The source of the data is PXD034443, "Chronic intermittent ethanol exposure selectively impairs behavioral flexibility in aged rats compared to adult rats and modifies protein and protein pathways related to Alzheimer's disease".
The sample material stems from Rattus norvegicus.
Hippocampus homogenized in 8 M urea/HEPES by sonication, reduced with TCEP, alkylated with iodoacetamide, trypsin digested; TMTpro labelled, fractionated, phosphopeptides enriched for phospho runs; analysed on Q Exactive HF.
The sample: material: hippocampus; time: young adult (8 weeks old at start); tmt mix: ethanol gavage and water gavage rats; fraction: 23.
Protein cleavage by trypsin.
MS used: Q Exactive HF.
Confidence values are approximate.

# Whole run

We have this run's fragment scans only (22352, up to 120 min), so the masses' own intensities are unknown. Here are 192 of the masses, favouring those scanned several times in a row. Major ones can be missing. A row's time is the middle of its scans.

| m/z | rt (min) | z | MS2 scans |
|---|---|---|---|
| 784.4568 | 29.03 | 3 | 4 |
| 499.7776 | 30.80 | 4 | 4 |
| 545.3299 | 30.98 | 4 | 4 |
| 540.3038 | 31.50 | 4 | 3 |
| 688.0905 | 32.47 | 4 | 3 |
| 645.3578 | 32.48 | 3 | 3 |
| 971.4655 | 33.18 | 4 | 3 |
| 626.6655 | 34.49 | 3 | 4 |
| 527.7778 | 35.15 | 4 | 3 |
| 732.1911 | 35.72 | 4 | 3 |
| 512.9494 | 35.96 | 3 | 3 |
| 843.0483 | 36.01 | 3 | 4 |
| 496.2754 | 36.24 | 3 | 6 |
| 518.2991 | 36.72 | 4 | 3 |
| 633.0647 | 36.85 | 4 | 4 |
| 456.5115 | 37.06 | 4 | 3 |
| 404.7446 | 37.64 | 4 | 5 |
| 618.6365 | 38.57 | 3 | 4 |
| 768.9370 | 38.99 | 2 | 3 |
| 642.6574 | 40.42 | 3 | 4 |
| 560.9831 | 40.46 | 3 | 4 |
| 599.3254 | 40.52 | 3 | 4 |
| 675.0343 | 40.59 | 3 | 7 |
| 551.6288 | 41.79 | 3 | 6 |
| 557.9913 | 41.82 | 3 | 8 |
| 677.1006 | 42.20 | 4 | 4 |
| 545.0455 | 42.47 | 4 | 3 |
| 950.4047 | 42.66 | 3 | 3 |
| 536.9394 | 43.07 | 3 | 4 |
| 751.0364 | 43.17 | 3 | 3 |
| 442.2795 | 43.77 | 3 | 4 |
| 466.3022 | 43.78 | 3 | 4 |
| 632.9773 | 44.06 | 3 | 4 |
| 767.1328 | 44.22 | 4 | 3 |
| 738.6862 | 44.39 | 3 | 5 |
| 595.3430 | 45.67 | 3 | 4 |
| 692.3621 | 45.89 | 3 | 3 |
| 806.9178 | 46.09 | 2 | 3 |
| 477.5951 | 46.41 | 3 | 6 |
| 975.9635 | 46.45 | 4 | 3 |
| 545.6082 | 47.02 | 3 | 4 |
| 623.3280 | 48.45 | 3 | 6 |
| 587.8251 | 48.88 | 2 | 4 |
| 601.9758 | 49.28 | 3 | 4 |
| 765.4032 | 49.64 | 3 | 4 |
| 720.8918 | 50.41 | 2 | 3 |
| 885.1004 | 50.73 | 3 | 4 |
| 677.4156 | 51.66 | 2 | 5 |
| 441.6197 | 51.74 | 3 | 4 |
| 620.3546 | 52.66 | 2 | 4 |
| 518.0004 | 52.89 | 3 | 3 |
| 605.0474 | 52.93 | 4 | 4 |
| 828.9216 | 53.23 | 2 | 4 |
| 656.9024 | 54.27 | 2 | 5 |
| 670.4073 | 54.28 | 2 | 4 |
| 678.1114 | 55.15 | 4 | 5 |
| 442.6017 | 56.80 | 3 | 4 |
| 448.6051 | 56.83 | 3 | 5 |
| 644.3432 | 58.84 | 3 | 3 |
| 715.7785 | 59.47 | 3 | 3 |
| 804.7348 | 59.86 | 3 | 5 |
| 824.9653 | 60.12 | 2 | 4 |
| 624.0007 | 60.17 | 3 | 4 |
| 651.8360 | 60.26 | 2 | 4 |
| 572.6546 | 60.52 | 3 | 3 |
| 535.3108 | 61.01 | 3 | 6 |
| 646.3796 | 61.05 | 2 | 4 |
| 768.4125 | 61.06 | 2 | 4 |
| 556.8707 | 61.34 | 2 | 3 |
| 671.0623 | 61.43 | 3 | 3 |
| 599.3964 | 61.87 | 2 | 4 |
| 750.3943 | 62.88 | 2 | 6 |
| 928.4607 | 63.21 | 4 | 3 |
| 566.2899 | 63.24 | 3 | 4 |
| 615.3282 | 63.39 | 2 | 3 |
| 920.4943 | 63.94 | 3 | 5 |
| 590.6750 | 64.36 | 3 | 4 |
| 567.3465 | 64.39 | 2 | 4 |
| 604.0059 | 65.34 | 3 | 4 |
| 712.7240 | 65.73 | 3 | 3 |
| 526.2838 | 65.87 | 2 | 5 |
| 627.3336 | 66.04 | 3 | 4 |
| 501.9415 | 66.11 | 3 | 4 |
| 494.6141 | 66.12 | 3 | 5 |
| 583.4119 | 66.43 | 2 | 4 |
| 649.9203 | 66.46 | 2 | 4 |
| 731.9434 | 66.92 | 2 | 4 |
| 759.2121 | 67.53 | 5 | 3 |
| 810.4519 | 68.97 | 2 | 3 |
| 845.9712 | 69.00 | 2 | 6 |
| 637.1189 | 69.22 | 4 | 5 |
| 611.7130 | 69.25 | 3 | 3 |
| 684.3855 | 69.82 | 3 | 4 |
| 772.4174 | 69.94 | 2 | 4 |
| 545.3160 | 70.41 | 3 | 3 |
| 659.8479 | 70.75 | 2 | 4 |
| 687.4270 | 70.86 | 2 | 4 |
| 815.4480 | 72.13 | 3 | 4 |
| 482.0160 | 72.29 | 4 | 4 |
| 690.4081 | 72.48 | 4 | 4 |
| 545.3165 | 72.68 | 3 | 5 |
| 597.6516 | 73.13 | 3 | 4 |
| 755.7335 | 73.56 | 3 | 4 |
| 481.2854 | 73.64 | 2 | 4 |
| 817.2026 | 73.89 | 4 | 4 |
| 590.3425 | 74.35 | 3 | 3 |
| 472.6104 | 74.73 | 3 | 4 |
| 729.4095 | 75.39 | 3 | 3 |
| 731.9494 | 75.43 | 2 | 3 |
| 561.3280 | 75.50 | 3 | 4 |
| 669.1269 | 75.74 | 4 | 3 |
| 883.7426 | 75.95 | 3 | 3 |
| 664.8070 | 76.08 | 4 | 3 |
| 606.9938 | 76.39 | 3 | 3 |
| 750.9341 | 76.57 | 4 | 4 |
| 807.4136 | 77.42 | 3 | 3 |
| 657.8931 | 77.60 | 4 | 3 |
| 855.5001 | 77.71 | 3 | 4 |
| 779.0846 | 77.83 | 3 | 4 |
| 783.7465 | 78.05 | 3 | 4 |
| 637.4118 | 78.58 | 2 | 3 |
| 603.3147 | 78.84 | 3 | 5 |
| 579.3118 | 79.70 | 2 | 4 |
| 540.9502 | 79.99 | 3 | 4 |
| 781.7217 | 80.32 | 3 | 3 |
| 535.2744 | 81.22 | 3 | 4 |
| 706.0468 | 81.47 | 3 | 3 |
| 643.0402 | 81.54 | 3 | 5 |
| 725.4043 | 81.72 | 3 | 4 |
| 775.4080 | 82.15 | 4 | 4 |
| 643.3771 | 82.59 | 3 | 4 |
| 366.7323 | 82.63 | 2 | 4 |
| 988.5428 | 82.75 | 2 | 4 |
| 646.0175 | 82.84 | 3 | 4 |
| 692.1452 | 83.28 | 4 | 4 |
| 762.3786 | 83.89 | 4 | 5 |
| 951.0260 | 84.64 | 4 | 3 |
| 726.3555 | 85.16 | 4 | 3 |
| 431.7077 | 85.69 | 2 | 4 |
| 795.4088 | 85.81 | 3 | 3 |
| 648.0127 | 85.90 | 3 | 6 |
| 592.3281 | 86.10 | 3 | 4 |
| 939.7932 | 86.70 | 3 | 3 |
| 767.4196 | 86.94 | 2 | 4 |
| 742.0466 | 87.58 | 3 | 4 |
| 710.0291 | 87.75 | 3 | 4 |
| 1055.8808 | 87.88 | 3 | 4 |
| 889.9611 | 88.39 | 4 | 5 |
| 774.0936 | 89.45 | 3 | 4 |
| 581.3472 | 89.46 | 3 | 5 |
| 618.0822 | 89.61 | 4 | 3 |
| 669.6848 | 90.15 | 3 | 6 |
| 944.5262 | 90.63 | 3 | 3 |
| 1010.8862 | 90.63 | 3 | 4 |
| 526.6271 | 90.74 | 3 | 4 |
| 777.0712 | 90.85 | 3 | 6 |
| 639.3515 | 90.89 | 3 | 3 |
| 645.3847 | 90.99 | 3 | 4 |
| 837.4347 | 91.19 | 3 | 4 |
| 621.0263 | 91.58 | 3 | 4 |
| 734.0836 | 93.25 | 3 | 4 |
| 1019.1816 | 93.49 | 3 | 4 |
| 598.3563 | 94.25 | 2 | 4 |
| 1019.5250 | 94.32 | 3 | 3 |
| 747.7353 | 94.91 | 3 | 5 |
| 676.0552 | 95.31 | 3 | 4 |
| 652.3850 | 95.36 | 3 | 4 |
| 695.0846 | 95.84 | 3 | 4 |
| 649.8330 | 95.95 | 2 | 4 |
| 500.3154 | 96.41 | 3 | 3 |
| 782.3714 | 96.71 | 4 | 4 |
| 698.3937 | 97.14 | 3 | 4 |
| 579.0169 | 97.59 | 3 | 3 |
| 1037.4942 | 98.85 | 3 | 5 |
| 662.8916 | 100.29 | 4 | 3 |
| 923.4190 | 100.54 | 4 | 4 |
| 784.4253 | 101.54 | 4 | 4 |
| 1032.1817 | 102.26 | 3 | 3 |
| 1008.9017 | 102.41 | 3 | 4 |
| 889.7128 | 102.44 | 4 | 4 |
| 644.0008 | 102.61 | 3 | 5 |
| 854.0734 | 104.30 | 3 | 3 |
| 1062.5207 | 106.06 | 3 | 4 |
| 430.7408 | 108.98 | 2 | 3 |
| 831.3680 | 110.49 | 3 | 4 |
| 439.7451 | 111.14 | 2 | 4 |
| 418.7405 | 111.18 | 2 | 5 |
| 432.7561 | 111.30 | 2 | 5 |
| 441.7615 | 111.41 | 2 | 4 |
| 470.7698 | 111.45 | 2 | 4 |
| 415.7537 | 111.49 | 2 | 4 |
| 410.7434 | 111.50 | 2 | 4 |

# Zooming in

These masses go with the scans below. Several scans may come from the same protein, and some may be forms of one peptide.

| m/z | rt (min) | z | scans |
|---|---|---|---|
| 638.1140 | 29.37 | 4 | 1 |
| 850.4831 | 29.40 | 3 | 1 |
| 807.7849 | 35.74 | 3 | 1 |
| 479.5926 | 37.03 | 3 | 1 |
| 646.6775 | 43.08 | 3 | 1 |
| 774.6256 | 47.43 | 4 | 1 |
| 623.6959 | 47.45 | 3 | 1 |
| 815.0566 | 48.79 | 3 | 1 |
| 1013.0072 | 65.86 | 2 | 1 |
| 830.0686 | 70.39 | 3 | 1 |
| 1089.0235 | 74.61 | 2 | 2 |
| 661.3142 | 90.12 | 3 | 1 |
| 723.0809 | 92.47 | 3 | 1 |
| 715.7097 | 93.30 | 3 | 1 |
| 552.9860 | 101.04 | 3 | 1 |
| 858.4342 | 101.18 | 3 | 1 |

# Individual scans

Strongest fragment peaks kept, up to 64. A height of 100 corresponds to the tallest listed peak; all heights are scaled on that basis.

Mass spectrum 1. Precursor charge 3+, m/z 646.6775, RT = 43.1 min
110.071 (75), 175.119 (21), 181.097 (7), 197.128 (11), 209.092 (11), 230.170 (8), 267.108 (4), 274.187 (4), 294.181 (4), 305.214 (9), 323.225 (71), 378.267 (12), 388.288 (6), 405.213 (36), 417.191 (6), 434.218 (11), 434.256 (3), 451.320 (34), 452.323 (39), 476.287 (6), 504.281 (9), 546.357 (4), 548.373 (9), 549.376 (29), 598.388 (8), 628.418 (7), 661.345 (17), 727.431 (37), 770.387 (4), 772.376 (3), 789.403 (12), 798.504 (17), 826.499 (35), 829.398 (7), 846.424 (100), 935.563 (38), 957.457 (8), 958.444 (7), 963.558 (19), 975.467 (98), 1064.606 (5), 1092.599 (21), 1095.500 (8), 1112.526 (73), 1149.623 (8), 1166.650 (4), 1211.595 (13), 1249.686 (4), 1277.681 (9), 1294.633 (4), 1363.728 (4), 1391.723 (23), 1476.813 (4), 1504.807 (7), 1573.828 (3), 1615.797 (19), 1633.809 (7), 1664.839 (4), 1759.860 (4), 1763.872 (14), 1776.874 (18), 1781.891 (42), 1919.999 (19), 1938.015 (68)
Peaks accounted for: 110.071 (H immonium), 175.119 (y1), 267.108 (HE internal), 274.187 (y2), 305.214 (cleaved tag), 417.191 (y3-17), 434.218 (y3), 598.388 (a3), 661.345 (y5), 727.431 (b4), 772.376 (y6-17), 789.403 (y6), 798.504 (a5), 826.499 (b5), 829.398 (y7-17), 846.424 (y7), 935.563 (a6), 957.457 (y8-18), 958.444 (y8-17), 963.558 (b6), 975.467 (y8), 1064.606 (a7), 1092.599 (b7), 1095.500 (y9-17), 1112.526 (y9), 1149.623 (b8), 1211.595 (y10), 1249.686 (a9), 1277.681 (b9), 1294.633 (y11-18), 1363.728 (a10), 1391.723 (b10), 1476.813 (a11), 1504.807 (b11), 1664.839 (b12), 1938.015 (p)
Rank 1: (tmtpro)-Q(-nh3)PITVHEGQNIC(cam)VR (0.70); alternatively none of these (0.30)

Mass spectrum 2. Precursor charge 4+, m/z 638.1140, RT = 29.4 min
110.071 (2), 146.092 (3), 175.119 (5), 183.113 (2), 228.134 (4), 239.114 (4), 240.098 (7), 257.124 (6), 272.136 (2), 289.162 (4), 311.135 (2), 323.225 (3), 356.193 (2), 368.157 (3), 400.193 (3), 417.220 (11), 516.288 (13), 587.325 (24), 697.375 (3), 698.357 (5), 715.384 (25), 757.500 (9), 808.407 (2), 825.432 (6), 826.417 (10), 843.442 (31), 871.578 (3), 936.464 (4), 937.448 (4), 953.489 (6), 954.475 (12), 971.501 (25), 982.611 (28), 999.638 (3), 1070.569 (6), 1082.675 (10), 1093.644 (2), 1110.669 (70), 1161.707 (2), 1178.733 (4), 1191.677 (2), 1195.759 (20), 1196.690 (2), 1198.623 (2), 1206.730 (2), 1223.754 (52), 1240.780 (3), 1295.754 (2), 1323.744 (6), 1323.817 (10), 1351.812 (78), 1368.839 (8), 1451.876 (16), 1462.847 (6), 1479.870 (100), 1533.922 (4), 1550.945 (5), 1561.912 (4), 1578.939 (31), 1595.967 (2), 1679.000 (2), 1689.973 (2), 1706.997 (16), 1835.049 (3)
Peaks accounted for: 175.119 (y1), 228.134 (QV internal), 257.124 (QQ internal), 272.136 (y2-17), 289.162 (y2), 356.193 (QQV internal), 400.193 (y3-17), 417.220 (y3), 516.288 (y4), 587.325 (y5), 698.357 (y6-17), 715.384 (y6), 757.500 (b4), 826.417 (y7-17), 843.442 (y7), 954.475 (y8-17), 971.501 (y8), 982.611 (b6), 1070.569 (y9), 1082.675 (a7), 1093.644 (b7-17), 1110.669 (b7), 1195.759 (a8), 1198.623 (y10), 1206.730 (b8-17), 1223.754 (b8), 1323.817 (a9), 1351.812 (b9), 1451.876 (a10), 1462.847 (b10-17), 1479.870 (b10), 1550.945 (a11), 1561.912 (b11-17), 1578.939 (b11), 1679.000 (a12), 1689.973 (b12-17), 1706.997 (b12), 1835.049 (b13)
Rank 1: K(tmtpro)RPAPQQIQQVQQQAVQNR (0.98)

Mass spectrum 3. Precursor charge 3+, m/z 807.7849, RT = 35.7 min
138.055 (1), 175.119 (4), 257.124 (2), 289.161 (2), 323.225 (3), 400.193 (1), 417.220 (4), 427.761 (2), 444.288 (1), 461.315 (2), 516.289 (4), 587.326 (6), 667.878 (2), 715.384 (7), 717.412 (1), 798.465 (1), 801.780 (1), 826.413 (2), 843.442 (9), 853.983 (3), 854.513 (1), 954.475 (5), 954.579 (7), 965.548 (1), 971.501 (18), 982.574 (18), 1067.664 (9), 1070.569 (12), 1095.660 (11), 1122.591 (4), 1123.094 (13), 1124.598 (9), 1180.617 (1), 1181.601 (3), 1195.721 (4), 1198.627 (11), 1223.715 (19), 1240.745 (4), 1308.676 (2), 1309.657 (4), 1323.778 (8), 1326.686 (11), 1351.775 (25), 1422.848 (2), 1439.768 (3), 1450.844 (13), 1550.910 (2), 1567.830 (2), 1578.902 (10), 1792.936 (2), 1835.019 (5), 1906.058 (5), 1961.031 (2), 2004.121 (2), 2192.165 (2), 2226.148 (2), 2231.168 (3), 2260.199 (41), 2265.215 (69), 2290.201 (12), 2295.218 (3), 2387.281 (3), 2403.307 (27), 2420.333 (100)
Relative to scan 2, the neutral mass is about 128.09 Da lighter. Shared peaks include scan 2's y3, y4, y5, y6, y7, y8, y9 and y10. Moved by the same mass: that scan's b6 to 854.513 (b5 here), b7 to 982.574 (b6 here), b8 to 1095.660 (b7 here), b9 to 1223.715 (b8 here), b10 to 1351.775 (b9 here).
Peaks accounted for: 175.119 (y1), 257.124 (QQ internal), 289.161 (y2), 400.193 (y3-17), 417.220 (y3), 427.761 (b5^2), 461.315 (b1), 516.289 (y4), 587.326 (y5), 667.878 (b9-17^2), 715.384 (y6), 717.412 (b10-17^2), 801.780 (p-18^3), 826.413 (y7-17), 843.442 (y7), 853.983 (b12^2), 854.513 (b5), 954.475 (y8-17), 954.579 (a6), 965.548 (b6-17), 971.501 (y8), 982.574 (b6), 1067.664 (a7), 1070.569 (y9), 1095.660 (b7), 1181.601 (y10-17), 1195.721 (a8), 1198.627 (y10), 1223.715 (b8), 1309.657 (y11-17), 1323.778 (a9), 1326.686 (y11), 1351.775 (b9), 1422.848 (a10), 1439.768 (y12), 1450.844 (b10), 1550.910 (a11), 1567.830 (y13), 1578.902 (b11), 1792.936 (y15), 1835.019 (b13), 1906.058 (b14), 1961.031 (y17)
Rank 1: (tmtpro)-RPAPQQIQQVQQQAVQNR (0.99)

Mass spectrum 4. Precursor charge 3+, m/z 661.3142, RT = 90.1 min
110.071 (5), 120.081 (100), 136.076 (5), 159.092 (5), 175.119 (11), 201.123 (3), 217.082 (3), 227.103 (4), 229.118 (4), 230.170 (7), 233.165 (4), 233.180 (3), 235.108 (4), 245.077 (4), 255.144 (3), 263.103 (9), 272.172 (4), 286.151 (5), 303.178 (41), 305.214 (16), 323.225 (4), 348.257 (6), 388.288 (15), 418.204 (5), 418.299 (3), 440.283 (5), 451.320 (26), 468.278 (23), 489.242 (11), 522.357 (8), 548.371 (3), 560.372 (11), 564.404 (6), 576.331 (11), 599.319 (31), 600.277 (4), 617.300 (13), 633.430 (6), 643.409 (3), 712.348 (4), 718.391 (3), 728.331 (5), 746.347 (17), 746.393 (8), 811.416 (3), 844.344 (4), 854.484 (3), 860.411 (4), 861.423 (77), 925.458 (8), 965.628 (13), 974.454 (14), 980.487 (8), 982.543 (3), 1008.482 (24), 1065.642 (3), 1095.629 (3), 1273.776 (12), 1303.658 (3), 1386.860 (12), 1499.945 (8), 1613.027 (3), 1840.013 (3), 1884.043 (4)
Peaks accounted for: 120.081 (F immonium), 136.076 (Y immonium), 175.119 (y1), 201.123 (LD-28 internal), 217.082 (DE-28 internal), 229.118 (LD internal), 235.108 (FD-28 internal), 245.077 (DE internal), 263.103 (FD internal), 286.151 (y2-17), 303.178 (y2), 305.214 (cleaved tag), 418.204 (y3), 440.283 (a1), 468.278 (b1), 489.242 (y4), 599.319 (b2), 600.277 (y5-17), 617.300 (y5), 718.391 (a3), 728.331 (y6-18), 746.347 (y6), 746.393 (b3), 844.344 (y7-17), 974.454 (y8), 980.487 (a5), 1008.482 (b5)
Rank 1: (tmtpro)-YMFDFLDEQADQR (0.99)

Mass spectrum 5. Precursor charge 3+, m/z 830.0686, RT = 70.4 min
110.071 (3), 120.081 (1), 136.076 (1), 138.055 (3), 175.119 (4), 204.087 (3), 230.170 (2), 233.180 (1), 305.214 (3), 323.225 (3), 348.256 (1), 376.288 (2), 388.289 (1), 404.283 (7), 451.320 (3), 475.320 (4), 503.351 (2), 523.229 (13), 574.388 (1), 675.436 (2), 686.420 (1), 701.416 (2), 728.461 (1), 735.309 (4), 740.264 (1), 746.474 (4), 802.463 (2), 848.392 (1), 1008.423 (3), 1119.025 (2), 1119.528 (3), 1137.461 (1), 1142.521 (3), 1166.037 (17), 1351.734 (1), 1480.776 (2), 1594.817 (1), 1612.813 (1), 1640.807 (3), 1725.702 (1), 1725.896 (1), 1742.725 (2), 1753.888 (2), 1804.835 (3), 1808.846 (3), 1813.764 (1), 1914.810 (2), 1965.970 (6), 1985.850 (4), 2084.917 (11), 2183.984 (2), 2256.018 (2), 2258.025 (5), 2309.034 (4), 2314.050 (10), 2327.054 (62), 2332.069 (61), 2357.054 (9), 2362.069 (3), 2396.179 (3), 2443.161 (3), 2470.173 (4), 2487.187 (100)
Peaks accounted for: none
Rank 1: no confident match

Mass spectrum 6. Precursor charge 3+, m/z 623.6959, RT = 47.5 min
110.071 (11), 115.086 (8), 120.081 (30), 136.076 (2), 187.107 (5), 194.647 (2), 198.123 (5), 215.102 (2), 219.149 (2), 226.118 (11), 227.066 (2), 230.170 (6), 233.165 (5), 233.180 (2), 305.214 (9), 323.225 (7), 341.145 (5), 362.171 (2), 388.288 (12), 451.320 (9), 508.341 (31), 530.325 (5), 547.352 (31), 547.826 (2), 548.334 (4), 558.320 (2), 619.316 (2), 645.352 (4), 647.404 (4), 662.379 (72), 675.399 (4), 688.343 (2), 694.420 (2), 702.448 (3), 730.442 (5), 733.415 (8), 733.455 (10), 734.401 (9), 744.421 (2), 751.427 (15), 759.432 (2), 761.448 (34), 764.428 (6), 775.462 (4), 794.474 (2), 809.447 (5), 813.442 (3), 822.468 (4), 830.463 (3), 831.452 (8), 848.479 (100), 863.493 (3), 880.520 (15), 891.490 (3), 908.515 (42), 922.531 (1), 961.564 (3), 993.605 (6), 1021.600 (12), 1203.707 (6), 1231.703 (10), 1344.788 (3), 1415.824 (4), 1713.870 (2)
Peaks accounted for: 120.081 (F immonium), 187.107 (DV-28 internal), 198.123 (PQ-28 internal), 215.102 (DV internal), 226.118 (PQ internal), 305.214 (cleaved tag), 341.145 (PQD internal), 362.171 (DVF internal), 451.320 (y1), 508.341 (y2), 530.325 (b2-17), 547.352 (b2), 548.334 (K(tmtpro)D internal), 645.352 (b3-17), 647.404 (K(tmtpro)DV internal), 662.379 (b3), 733.415 (y4-18), 733.455 (a4), 734.401 (y4-17), 744.421 (b4-17), 751.427 (y4), 761.448 (b4), 794.474 (K(tmtpro)DVF internal), 830.463 (y5-18), 831.452 (y5-17), 848.479 (y5), 880.520 (a5), 891.490 (b5-17), 908.515 (b5), 961.564 (y6), 993.605 (a6), 1021.600 (b6)
Rank 1: NK(tmtpro)DVFIPQDGK(tmtpro) (0.99)

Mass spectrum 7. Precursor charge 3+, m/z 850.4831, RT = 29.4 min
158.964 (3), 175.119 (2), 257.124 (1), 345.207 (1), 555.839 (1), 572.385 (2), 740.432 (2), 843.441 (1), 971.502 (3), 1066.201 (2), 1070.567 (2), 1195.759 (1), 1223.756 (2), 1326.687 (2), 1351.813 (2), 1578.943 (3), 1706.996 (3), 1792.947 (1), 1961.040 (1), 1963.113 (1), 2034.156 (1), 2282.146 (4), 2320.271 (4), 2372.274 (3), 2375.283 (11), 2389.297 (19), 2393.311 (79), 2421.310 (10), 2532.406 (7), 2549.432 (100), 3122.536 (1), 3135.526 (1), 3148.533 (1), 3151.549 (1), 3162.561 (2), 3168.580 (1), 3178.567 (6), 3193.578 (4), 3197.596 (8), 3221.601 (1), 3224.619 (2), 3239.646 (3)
Peaks accounted for: 175.119 (y1), 555.839 (b7^2), 572.385 (b2-17), 740.432 (b10^2), 843.441 (y7), 971.502 (y8), 1070.567 (y9), 1195.759 (a8), 1223.756 (b8), 1326.687 (y11), 1351.813 (b9), 1578.943 (b11), 1706.996 (b12), 1792.947 (y15), 1961.040 (y17), 1963.113 (b14), 2034.156 (b15), 2549.432 (p)
Rank 1: (tmtpro)-KRPAPQQIQQVQQQAVQNR (0.45); alternatively K(tmtpro)RPAPQQIQQVQQQAVQNR (0.40)
Same sequence; the site is what is uncertain.

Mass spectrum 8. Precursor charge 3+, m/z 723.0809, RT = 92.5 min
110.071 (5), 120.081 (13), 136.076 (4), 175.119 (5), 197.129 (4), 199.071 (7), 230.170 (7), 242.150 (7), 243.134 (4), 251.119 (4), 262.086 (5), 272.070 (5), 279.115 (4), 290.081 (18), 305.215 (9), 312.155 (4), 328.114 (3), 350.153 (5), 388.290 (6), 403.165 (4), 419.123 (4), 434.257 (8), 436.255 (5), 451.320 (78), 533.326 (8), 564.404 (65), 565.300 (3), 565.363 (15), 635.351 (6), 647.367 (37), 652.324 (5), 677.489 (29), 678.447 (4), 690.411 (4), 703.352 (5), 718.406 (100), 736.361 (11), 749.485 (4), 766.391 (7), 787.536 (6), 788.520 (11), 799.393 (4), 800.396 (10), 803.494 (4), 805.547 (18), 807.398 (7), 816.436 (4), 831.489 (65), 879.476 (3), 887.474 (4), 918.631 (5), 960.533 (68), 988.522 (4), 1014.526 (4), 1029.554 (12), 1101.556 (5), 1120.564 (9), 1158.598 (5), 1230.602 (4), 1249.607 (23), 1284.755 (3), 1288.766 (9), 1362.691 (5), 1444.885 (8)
Peaks accounted for: 242.150 (IQ internal), 243.134 (LE internal), 262.086 (EC(cam)-28 internal), 272.070 (EC(cam)-18 internal), 290.081 (EC(cam) internal), 305.215 (cleaved tag), 403.165 (LEC(cam) internal), 419.123 (EC(cam)E internal), 434.257 (b1), 451.320 (y1), 533.326 (b2), 564.404 (y2), 647.367 (b3), 677.489 (y3), 690.411 (a4), 718.406 (b4), 787.536 (y4-18), 788.520 (y4-17), 803.494 (a5), 805.547 (y4), 831.489 (b5), 918.631 (y5), 960.533 (b6), 1120.564 (b7), 1249.607 (b8), 1362.691 (b9)
Rank 1: (tmtpro)-EVNALEC(cam)EIQLLK(tmtpro) (0.99)

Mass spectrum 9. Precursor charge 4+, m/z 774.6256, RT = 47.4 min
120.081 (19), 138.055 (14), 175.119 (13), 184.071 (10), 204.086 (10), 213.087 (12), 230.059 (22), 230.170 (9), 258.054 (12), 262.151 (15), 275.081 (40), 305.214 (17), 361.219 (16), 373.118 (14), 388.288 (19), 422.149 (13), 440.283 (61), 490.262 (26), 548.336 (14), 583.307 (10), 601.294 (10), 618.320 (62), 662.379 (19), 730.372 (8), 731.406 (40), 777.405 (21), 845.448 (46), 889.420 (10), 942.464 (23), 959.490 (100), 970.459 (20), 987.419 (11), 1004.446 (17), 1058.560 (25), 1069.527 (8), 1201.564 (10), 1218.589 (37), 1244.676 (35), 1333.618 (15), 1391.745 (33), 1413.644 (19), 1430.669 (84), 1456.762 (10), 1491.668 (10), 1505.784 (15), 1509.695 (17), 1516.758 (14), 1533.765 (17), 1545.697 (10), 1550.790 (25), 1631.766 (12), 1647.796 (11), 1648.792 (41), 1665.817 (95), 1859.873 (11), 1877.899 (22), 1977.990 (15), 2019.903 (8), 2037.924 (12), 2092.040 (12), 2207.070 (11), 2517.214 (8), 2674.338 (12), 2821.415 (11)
Peaks accounted for: 120.081 (F immonium), 175.119 (y1), 213.087 (DP internal), 262.151 (y2), 305.214 (cleaved tag), 361.219 (y3), 373.118 (PDC(cam) internal), 490.262 (y4), 548.336 (K(tmtpro)D internal), 601.294 (y5-17), 618.320 (y5), 662.379 (DNK(tmtpro) internal), 731.406 (y6), 777.405 (DNK(tmtpro)D internal), 845.448 (y7), 889.420 (b4), 942.464 (y8-17), 959.490 (y8), 987.419 (b5-17), 1004.446 (b5), 1058.560 (y9), 1201.564 (y10-17), 1218.589 (y10), 1333.618 (y11), 1413.644 (y12-17), 1430.669 (y12), 1533.765 (b7-17), 1545.697 (y13), 1550.790 (b7), 1647.796 (b8-18), 1648.792 (b8-17), 1665.817 (b8), 1859.873 (b10-18), 1877.899 (b10), 1977.990 (y14), 2019.903 (b11-18), 2037.924 (b11), 2092.040 (y15), 2207.070 (y16), 2517.214 (y18)
Rank 1: (tmtpro)-C(cam)NFYDNK(tmtpro)DPDC(cam)VNNLQEVSR (0.99)

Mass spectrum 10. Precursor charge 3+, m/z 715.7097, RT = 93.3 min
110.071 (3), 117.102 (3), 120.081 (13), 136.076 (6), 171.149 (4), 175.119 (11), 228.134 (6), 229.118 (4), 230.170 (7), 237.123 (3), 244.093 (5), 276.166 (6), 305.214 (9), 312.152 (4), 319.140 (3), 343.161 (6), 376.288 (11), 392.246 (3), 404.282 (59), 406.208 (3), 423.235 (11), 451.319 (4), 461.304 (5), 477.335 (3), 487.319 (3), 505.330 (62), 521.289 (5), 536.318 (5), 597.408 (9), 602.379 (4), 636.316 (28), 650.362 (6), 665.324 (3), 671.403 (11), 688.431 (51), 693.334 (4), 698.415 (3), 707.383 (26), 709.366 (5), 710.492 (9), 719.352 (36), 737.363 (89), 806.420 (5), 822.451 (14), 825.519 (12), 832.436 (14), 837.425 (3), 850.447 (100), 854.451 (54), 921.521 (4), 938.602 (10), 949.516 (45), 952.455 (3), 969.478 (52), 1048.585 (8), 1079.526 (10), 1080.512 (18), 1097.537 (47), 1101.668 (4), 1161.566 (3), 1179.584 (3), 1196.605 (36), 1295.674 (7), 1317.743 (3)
Peaks accounted for: 120.081 (F immonium), 175.119 (y1), 228.134 (VQ internal), 244.093 (QD internal), 276.166 (y2), 305.214 (cleaved tag), 319.140 (FGN internal), 343.161 (VQD internal), 392.246 (b1), 406.208 (y3-17), 423.235 (y3), 521.289 (b2), 536.318 (y4), 636.316 (b3), 650.362 (y5), 707.383 (y6), 709.366 (a4), 719.352 (b4-18), 737.363 (b4), 822.451 (a5), 832.436 (b5-18), 837.425 (y7-17), 850.447 (b5), 854.451 (y7), 921.521 (a6), 949.516 (b6), 952.455 (y8-17), 969.478 (y8), 1048.585 (b7), 1079.526 (y9-18), 1080.512 (y9-17), 1097.537 (y9), 1179.584 (y10-17), 1196.605 (y10), 1295.674 (y11)
Rank 1: (tmtpro)-SEDTLVVQDFGNIFTR (0.99)

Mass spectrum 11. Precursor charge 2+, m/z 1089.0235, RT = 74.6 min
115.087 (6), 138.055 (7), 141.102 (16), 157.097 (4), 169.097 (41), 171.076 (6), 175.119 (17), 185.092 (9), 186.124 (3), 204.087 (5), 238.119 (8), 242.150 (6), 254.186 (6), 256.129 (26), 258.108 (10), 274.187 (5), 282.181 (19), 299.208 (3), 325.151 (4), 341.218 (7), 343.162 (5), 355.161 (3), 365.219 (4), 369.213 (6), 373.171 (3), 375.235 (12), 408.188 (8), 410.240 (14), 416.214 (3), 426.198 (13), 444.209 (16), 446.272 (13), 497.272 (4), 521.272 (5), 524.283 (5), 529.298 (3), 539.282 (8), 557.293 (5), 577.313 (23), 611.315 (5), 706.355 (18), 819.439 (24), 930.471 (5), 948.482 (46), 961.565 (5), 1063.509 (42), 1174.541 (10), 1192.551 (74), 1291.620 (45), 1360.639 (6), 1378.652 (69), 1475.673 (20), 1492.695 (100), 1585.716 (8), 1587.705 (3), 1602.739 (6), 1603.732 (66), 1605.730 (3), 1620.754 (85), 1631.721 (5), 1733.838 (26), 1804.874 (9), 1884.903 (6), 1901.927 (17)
Peaks accounted for: 141.102 (PA-28 internal), 157.097 (SP-28 internal), 169.097 (PA internal), 171.076 (b2-18), 175.119 (y1), 185.092 (SP internal), 238.119 (SPA-18 internal), 242.150 (IQ internal), 256.129 (SPA internal), 258.108 (b3-18), 274.187 (y2), 282.181 (PAI internal), 343.162 (SSPA internal), 355.161 (b4-18), 369.213 (SPAI internal), 373.171 (b4), 375.235 (y3), 410.240 (PAIQ internal), 416.214 (a5), 426.198 (b5-18), 444.209 (b5), 446.272 (y4), 524.283 (PAIQN internal), 529.298 (a6), 539.282 (b6-18), 557.293 (b6), 577.313 (y5), 611.315 (PAIQNS internal), 706.355 (y6), 819.439 (y7), 930.471 (y8-18), 948.482 (y8), 1063.509 (y9), 1174.541 (y10-18), 1192.551 (y10), 1291.620 (y11), 1360.639 (y12-18), 1378.652 (y12), 1475.673 (y13-17), 1492.695 (y13), 1602.739 (y14-18), 1603.732 (y14-17), 1620.754 (y14), 1733.838 (y15), 1804.874 (y16), 1884.903 (y17-17), 1901.927 (y17)
Rank 1: TSSPAIQNSVEDELEMATVR (0.99)

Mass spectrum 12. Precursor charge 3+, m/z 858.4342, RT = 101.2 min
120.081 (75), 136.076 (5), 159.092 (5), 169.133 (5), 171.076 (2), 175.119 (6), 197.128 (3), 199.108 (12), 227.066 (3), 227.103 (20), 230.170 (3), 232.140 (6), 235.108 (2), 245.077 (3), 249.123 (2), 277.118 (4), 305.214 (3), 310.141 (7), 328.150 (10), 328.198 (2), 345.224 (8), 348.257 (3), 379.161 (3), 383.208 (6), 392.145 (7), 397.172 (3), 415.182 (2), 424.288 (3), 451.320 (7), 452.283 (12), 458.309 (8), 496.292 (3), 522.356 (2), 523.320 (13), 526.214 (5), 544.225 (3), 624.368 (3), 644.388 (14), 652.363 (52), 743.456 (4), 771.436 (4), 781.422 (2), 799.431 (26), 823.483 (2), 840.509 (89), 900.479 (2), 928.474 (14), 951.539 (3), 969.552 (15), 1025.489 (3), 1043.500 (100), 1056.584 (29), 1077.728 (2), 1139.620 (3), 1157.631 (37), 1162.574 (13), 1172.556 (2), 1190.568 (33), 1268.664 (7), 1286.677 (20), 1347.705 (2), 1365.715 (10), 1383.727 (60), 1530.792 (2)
Peaks accounted for: 120.081 (F immonium), 159.092 (W immonium), 169.133 (PV-28 internal), 175.119 (y1), 197.128 (PV internal), 199.108 (PE-28 internal), 227.066 (ED-18 internal), 227.103 (PE internal), 232.140 (y2), 245.077 (ED internal), 249.123 (EF-28 internal), 277.118 (EF internal), 305.214 (cleaved tag), 310.141 (PET-18 internal), 328.150 (PET internal), 328.198 (y3-17), 345.224 (y3), 383.208 (PVW internal), 392.145 (FED internal), 415.182 (PETS internal), 424.288 (a1), 452.283 (b1), 458.309 (y4), 496.292 (PVWI internal), 523.320 (b2), 544.225 (PETSE internal), 624.368 (a3), 644.388 (y5), 652.363 (b3), 743.456 (y6), 771.436 (a4), 781.422 (b4-18), 799.431 (b4), 823.483 (y7-17), 840.509 (y7), 900.479 (a5), 928.474 (b5), 951.539 (y8-18), 969.552 (y8), 1025.489 (b6-18), 1043.500 (b6), 1056.584 (y9), 1139.620 (y10-18), 1157.631 (y10), 1162.574 (a7), 1172.556 (b7-18), 1190.568 (b7), 1268.664 (y11-18), 1286.677 (y11), 1365.715 (y12-18), 1383.727 (y12), 1530.792 (y13)
Rank 1: (tmtpro)-FAEFEDFPETSEPVWILGR (0.99)

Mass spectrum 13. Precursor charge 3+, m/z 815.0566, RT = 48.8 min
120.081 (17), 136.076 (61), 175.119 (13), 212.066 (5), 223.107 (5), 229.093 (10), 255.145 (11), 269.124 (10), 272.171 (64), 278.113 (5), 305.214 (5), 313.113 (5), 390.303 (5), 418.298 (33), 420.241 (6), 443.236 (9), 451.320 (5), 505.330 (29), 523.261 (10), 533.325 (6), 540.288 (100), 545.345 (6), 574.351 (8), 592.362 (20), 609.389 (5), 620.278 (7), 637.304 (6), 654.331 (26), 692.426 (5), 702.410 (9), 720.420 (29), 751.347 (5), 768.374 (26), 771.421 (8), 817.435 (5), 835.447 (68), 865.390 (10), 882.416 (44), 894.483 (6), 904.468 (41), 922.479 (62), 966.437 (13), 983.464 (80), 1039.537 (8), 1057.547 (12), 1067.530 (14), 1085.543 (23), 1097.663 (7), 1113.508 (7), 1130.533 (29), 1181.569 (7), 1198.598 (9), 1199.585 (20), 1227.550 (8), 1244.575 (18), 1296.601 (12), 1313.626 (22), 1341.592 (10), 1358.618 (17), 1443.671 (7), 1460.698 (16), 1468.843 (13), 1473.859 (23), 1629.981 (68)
Peaks accounted for: 120.081 (F immonium), 136.076 (Y immonium), 175.119 (y1), 229.093 (NN internal), 255.145 (y2-17), 269.124 (NPG internal), 272.171 (y2), 278.113 (YN internal), 305.214 (cleaved tag), 390.303 (a1), 418.298 (b1), 443.236 (y4), 505.330 (b2), 523.261 (y5-17), 540.288 (y5), 574.351 (b3-18), 592.362 (b3), 637.304 (y6-17), 654.331 (y6), 692.426 (a4), 702.410 (b4-18), 720.420 (b4), 751.347 (y7-17), 768.374 (y7), 817.435 (b5-18), 835.447 (b5), 865.390 (y8-17), 882.416 (y8), 894.483 (a6), 904.468 (b6-18), 922.479 (b6), 966.437 (y9-17), 983.464 (y9), 1057.547 (a7), 1067.530 (b7-18), 1085.543 (b7), 1113.508 (y10-17), 1130.533 (y10), 1181.569 (b8-18), 1199.585 (b8), 1227.550 (y11-17), 1244.575 (y11), 1296.601 (b9-17), 1313.626 (b9), 1341.592 (y12-17), 1358.618 (y12), 1443.671 (b10-17), 1460.698 (b10)
Rank 1: (tmtpro)-LSSQDSYNNFTNNNPGNPR (0.99)

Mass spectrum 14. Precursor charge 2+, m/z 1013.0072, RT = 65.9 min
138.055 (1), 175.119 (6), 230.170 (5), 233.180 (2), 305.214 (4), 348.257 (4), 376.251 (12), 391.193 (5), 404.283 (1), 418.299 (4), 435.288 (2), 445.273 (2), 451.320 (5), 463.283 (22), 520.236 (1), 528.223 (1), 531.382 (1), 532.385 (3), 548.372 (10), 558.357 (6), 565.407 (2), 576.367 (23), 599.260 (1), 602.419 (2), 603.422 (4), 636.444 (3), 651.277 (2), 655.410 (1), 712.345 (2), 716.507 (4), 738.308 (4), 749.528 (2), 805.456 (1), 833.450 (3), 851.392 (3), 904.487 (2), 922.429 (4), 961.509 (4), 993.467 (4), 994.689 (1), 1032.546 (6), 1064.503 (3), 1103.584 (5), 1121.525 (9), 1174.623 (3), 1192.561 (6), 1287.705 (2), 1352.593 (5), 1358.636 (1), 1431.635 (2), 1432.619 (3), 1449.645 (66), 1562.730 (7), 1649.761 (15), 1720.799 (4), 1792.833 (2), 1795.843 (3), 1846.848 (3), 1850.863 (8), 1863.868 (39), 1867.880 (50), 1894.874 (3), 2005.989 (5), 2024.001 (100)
Peaks accounted for: 175.119 (y1), 305.214 (cleaved tag), 348.257 (a1), 376.251 (b1), 391.193 (y3), 435.288 (a2), 445.273 (b2-18), 463.283 (b2), 520.236 (y4), 528.223 (PC(cam)AGAA internal), 548.372 (a3), 558.357 (b3-18), 576.367 (b3), 651.277 (y5), 655.410 (b4-18), 738.308 (y6), 805.456 (a5), 833.450 (b5), 851.392 (y7), 904.487 (b6), 922.429 (y8), 961.509 (b7), 993.467 (y9), 1032.546 (b8), 1064.503 (y10), 1103.584 (b9), 1121.525 (y11), 1174.623 (b10), 1192.561 (y12), 1287.705 (b11), 1352.593 (y13), 1431.635 (y14-18), 1432.619 (y14-17), 1449.645 (y14), 1562.730 (y15), 1649.761 (y16)
Rank 1: (tmtpro)-ASLPC(cam)AGAAALSMESER (0.99)

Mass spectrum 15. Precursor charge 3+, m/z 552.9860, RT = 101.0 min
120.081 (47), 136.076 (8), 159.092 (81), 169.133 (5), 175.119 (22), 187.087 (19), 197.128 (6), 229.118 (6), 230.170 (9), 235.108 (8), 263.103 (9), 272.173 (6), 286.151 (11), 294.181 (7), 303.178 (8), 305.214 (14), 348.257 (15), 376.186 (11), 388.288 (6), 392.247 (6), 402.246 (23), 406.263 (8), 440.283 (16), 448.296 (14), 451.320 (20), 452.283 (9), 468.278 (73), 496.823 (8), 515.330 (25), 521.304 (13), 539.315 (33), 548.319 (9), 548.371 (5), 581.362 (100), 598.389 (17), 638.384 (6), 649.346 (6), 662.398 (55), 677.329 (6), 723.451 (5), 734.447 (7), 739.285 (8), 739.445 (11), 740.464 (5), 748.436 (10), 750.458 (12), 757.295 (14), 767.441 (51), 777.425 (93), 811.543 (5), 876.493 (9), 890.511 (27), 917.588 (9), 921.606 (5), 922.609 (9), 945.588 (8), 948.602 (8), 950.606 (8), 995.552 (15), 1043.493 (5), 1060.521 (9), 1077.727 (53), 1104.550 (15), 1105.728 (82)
Peaks accounted for: 120.081 (F immonium), 136.076 (Y immonium), 159.092 (W immonium), 175.119 (y1), 229.118 (ID internal), 235.108 (DF-28 internal), 263.103 (DF internal), 286.151 (y2-17), 303.178 (y2), 305.214 (cleaved tag), 376.186 (IDF internal), 402.246 (y3), 440.283 (a1), 468.278 (b1), 515.330 (y4), 581.362 (b2), 662.398 (y5), 739.445 (a3), 767.441 (b3), 777.425 (y6), 890.511 (y7), 995.552 (b5)
Rank 1: (tmtpro)-YIWIDFLVQR (0.99)

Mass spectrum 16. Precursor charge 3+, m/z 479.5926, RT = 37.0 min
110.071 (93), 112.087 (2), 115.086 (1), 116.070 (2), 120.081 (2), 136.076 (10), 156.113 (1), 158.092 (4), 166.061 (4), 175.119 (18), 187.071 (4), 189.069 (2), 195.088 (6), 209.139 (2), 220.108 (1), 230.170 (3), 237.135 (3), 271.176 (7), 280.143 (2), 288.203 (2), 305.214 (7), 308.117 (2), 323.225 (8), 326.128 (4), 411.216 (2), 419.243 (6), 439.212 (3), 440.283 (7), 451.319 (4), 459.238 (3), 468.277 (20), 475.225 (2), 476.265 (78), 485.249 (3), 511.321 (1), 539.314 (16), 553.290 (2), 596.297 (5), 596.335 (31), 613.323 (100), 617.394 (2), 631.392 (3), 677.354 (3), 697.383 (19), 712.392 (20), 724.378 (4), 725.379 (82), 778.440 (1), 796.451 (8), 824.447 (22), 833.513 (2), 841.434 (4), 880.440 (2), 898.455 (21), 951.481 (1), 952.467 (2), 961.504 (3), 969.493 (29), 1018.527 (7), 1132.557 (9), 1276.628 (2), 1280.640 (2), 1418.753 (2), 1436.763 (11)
Peaks accounted for: 110.071 (H immonium), 112.087 (R-17 immonium), 136.076 (Y immonium), 158.092 (y1-17), 175.119 (y1), 187.071 (GE internal), 189.069 (GM internal), 195.088 (HG internal), 209.139 (VH-28 internal), 237.135 (VH internal), 271.176 (y2-17), 288.203 (y2), 305.214 (cleaved tag), 326.128 (HGM internal), 419.243 (y3), 439.212 (HGMI internal), 440.283 (a1), 459.238 (y4-17), 468.277 (b1), 476.265 (y4), 485.249 (y9^2), 511.321 (a2), 539.314 (b2), 596.297 (y5-17), 596.335 (b3), 613.323 (y5), 697.383 (a4), 712.392 (y6), 725.379 (b4), 796.451 (a5), 824.447 (b5), 841.434 (y7), 880.440 (y8-18), 898.455 (y8), 951.481 (y9-18), 952.467 (y9-17), 961.504 (b6), 969.493 (y9), 1018.527 (b7), 1436.763 (p)
Rank 1: (tmtpro)-YAGEVHGMIR (0.99)

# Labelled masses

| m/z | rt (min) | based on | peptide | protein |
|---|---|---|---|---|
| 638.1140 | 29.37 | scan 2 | K(tmtpro)RPAPQQIQQVQQQAVQNR | Smarcd1 |
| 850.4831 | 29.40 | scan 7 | (tmtpro)-KRPAPQQIQQVQQQAVQNR (site uncertain) | Smarcd1 |
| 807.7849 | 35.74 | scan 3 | (tmtpro)-RPAPQQIQQVQQQAVQNR | Smarcd1 |
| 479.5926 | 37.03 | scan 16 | (tmtpro)-YAGEVHGMIR | Pi4ka |
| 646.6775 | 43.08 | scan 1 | (tmtpro)-Q(-nh3)PITVHEGQNIC(cam)VR (uncertain) | Prmt5, if the peptide is right |
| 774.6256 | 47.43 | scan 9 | (tmtpro)-C(cam)NFYDNK(tmtpro)DPDC(cam)VNNLQEVSR | Ctsa |
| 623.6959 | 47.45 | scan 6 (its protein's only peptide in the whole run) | NK(tmtpro)DVFIPQDGK(tmtpro) | Cars1 (rests on one peptide) |
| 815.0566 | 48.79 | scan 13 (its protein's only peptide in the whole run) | (tmtpro)-LSSQDSYNNFTNNNPGNPR | Bcas3 (rests on one peptide) |
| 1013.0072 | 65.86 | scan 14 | (tmtpro)-ASLPC(cam)AGAAALSMESER | Atg4b |
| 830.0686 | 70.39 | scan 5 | unknown | - |
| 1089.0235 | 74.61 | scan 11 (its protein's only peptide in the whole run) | TSSPAIQNSVEDELEMATVR | Kcnip4 (rests on one peptide) |
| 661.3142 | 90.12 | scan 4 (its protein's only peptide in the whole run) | (tmtpro)-YMFDFLDEQADQR | Plxna3 (rests on one peptide) |
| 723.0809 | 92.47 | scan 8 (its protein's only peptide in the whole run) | (tmtpro)-EVNALEC(cam)EIQLLK(tmtpro) | Map3k2 (rests on one peptide) |
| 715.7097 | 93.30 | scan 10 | (tmtpro)-SEDTLVVQDFGNIFTR | Ctsa |
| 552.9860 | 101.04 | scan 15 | (tmtpro)-YIWIDFLVQR | Pi4ka |
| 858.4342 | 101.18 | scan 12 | (tmtpro)-FAEFEDFPETSEPVWILGR | Atg4b |

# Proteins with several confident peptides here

- Scans 2, 3 and 7: 2 peptides of SWI/SNF related, matrix associated, actin dependent regulator of chromatin, subfamily d, member 1 (Smarcd1, D3ZBS9). These scans cover residues 176-194 of its 590 residues.
- Scans 9 and 10: 2 peptides of Carboxypeptidase (Ctsa, A6JXC2). These scans cover residues 259-278 and 304-319 of its 493 residues.
- Scans 12 and 14: 2 peptides of Cysteine protease ATG4B (Atg4b, A0A0G2QC33). These scans cover residues 13-31 and 185-201 of its 393 residues.
- Scans 15 and 16: 2 peptides of Phosphatidylinositol 4-kinase alpha (Pi4ka, O08662). These scans cover residues 1143-1152 and 1290-1299 of its 2096 residues.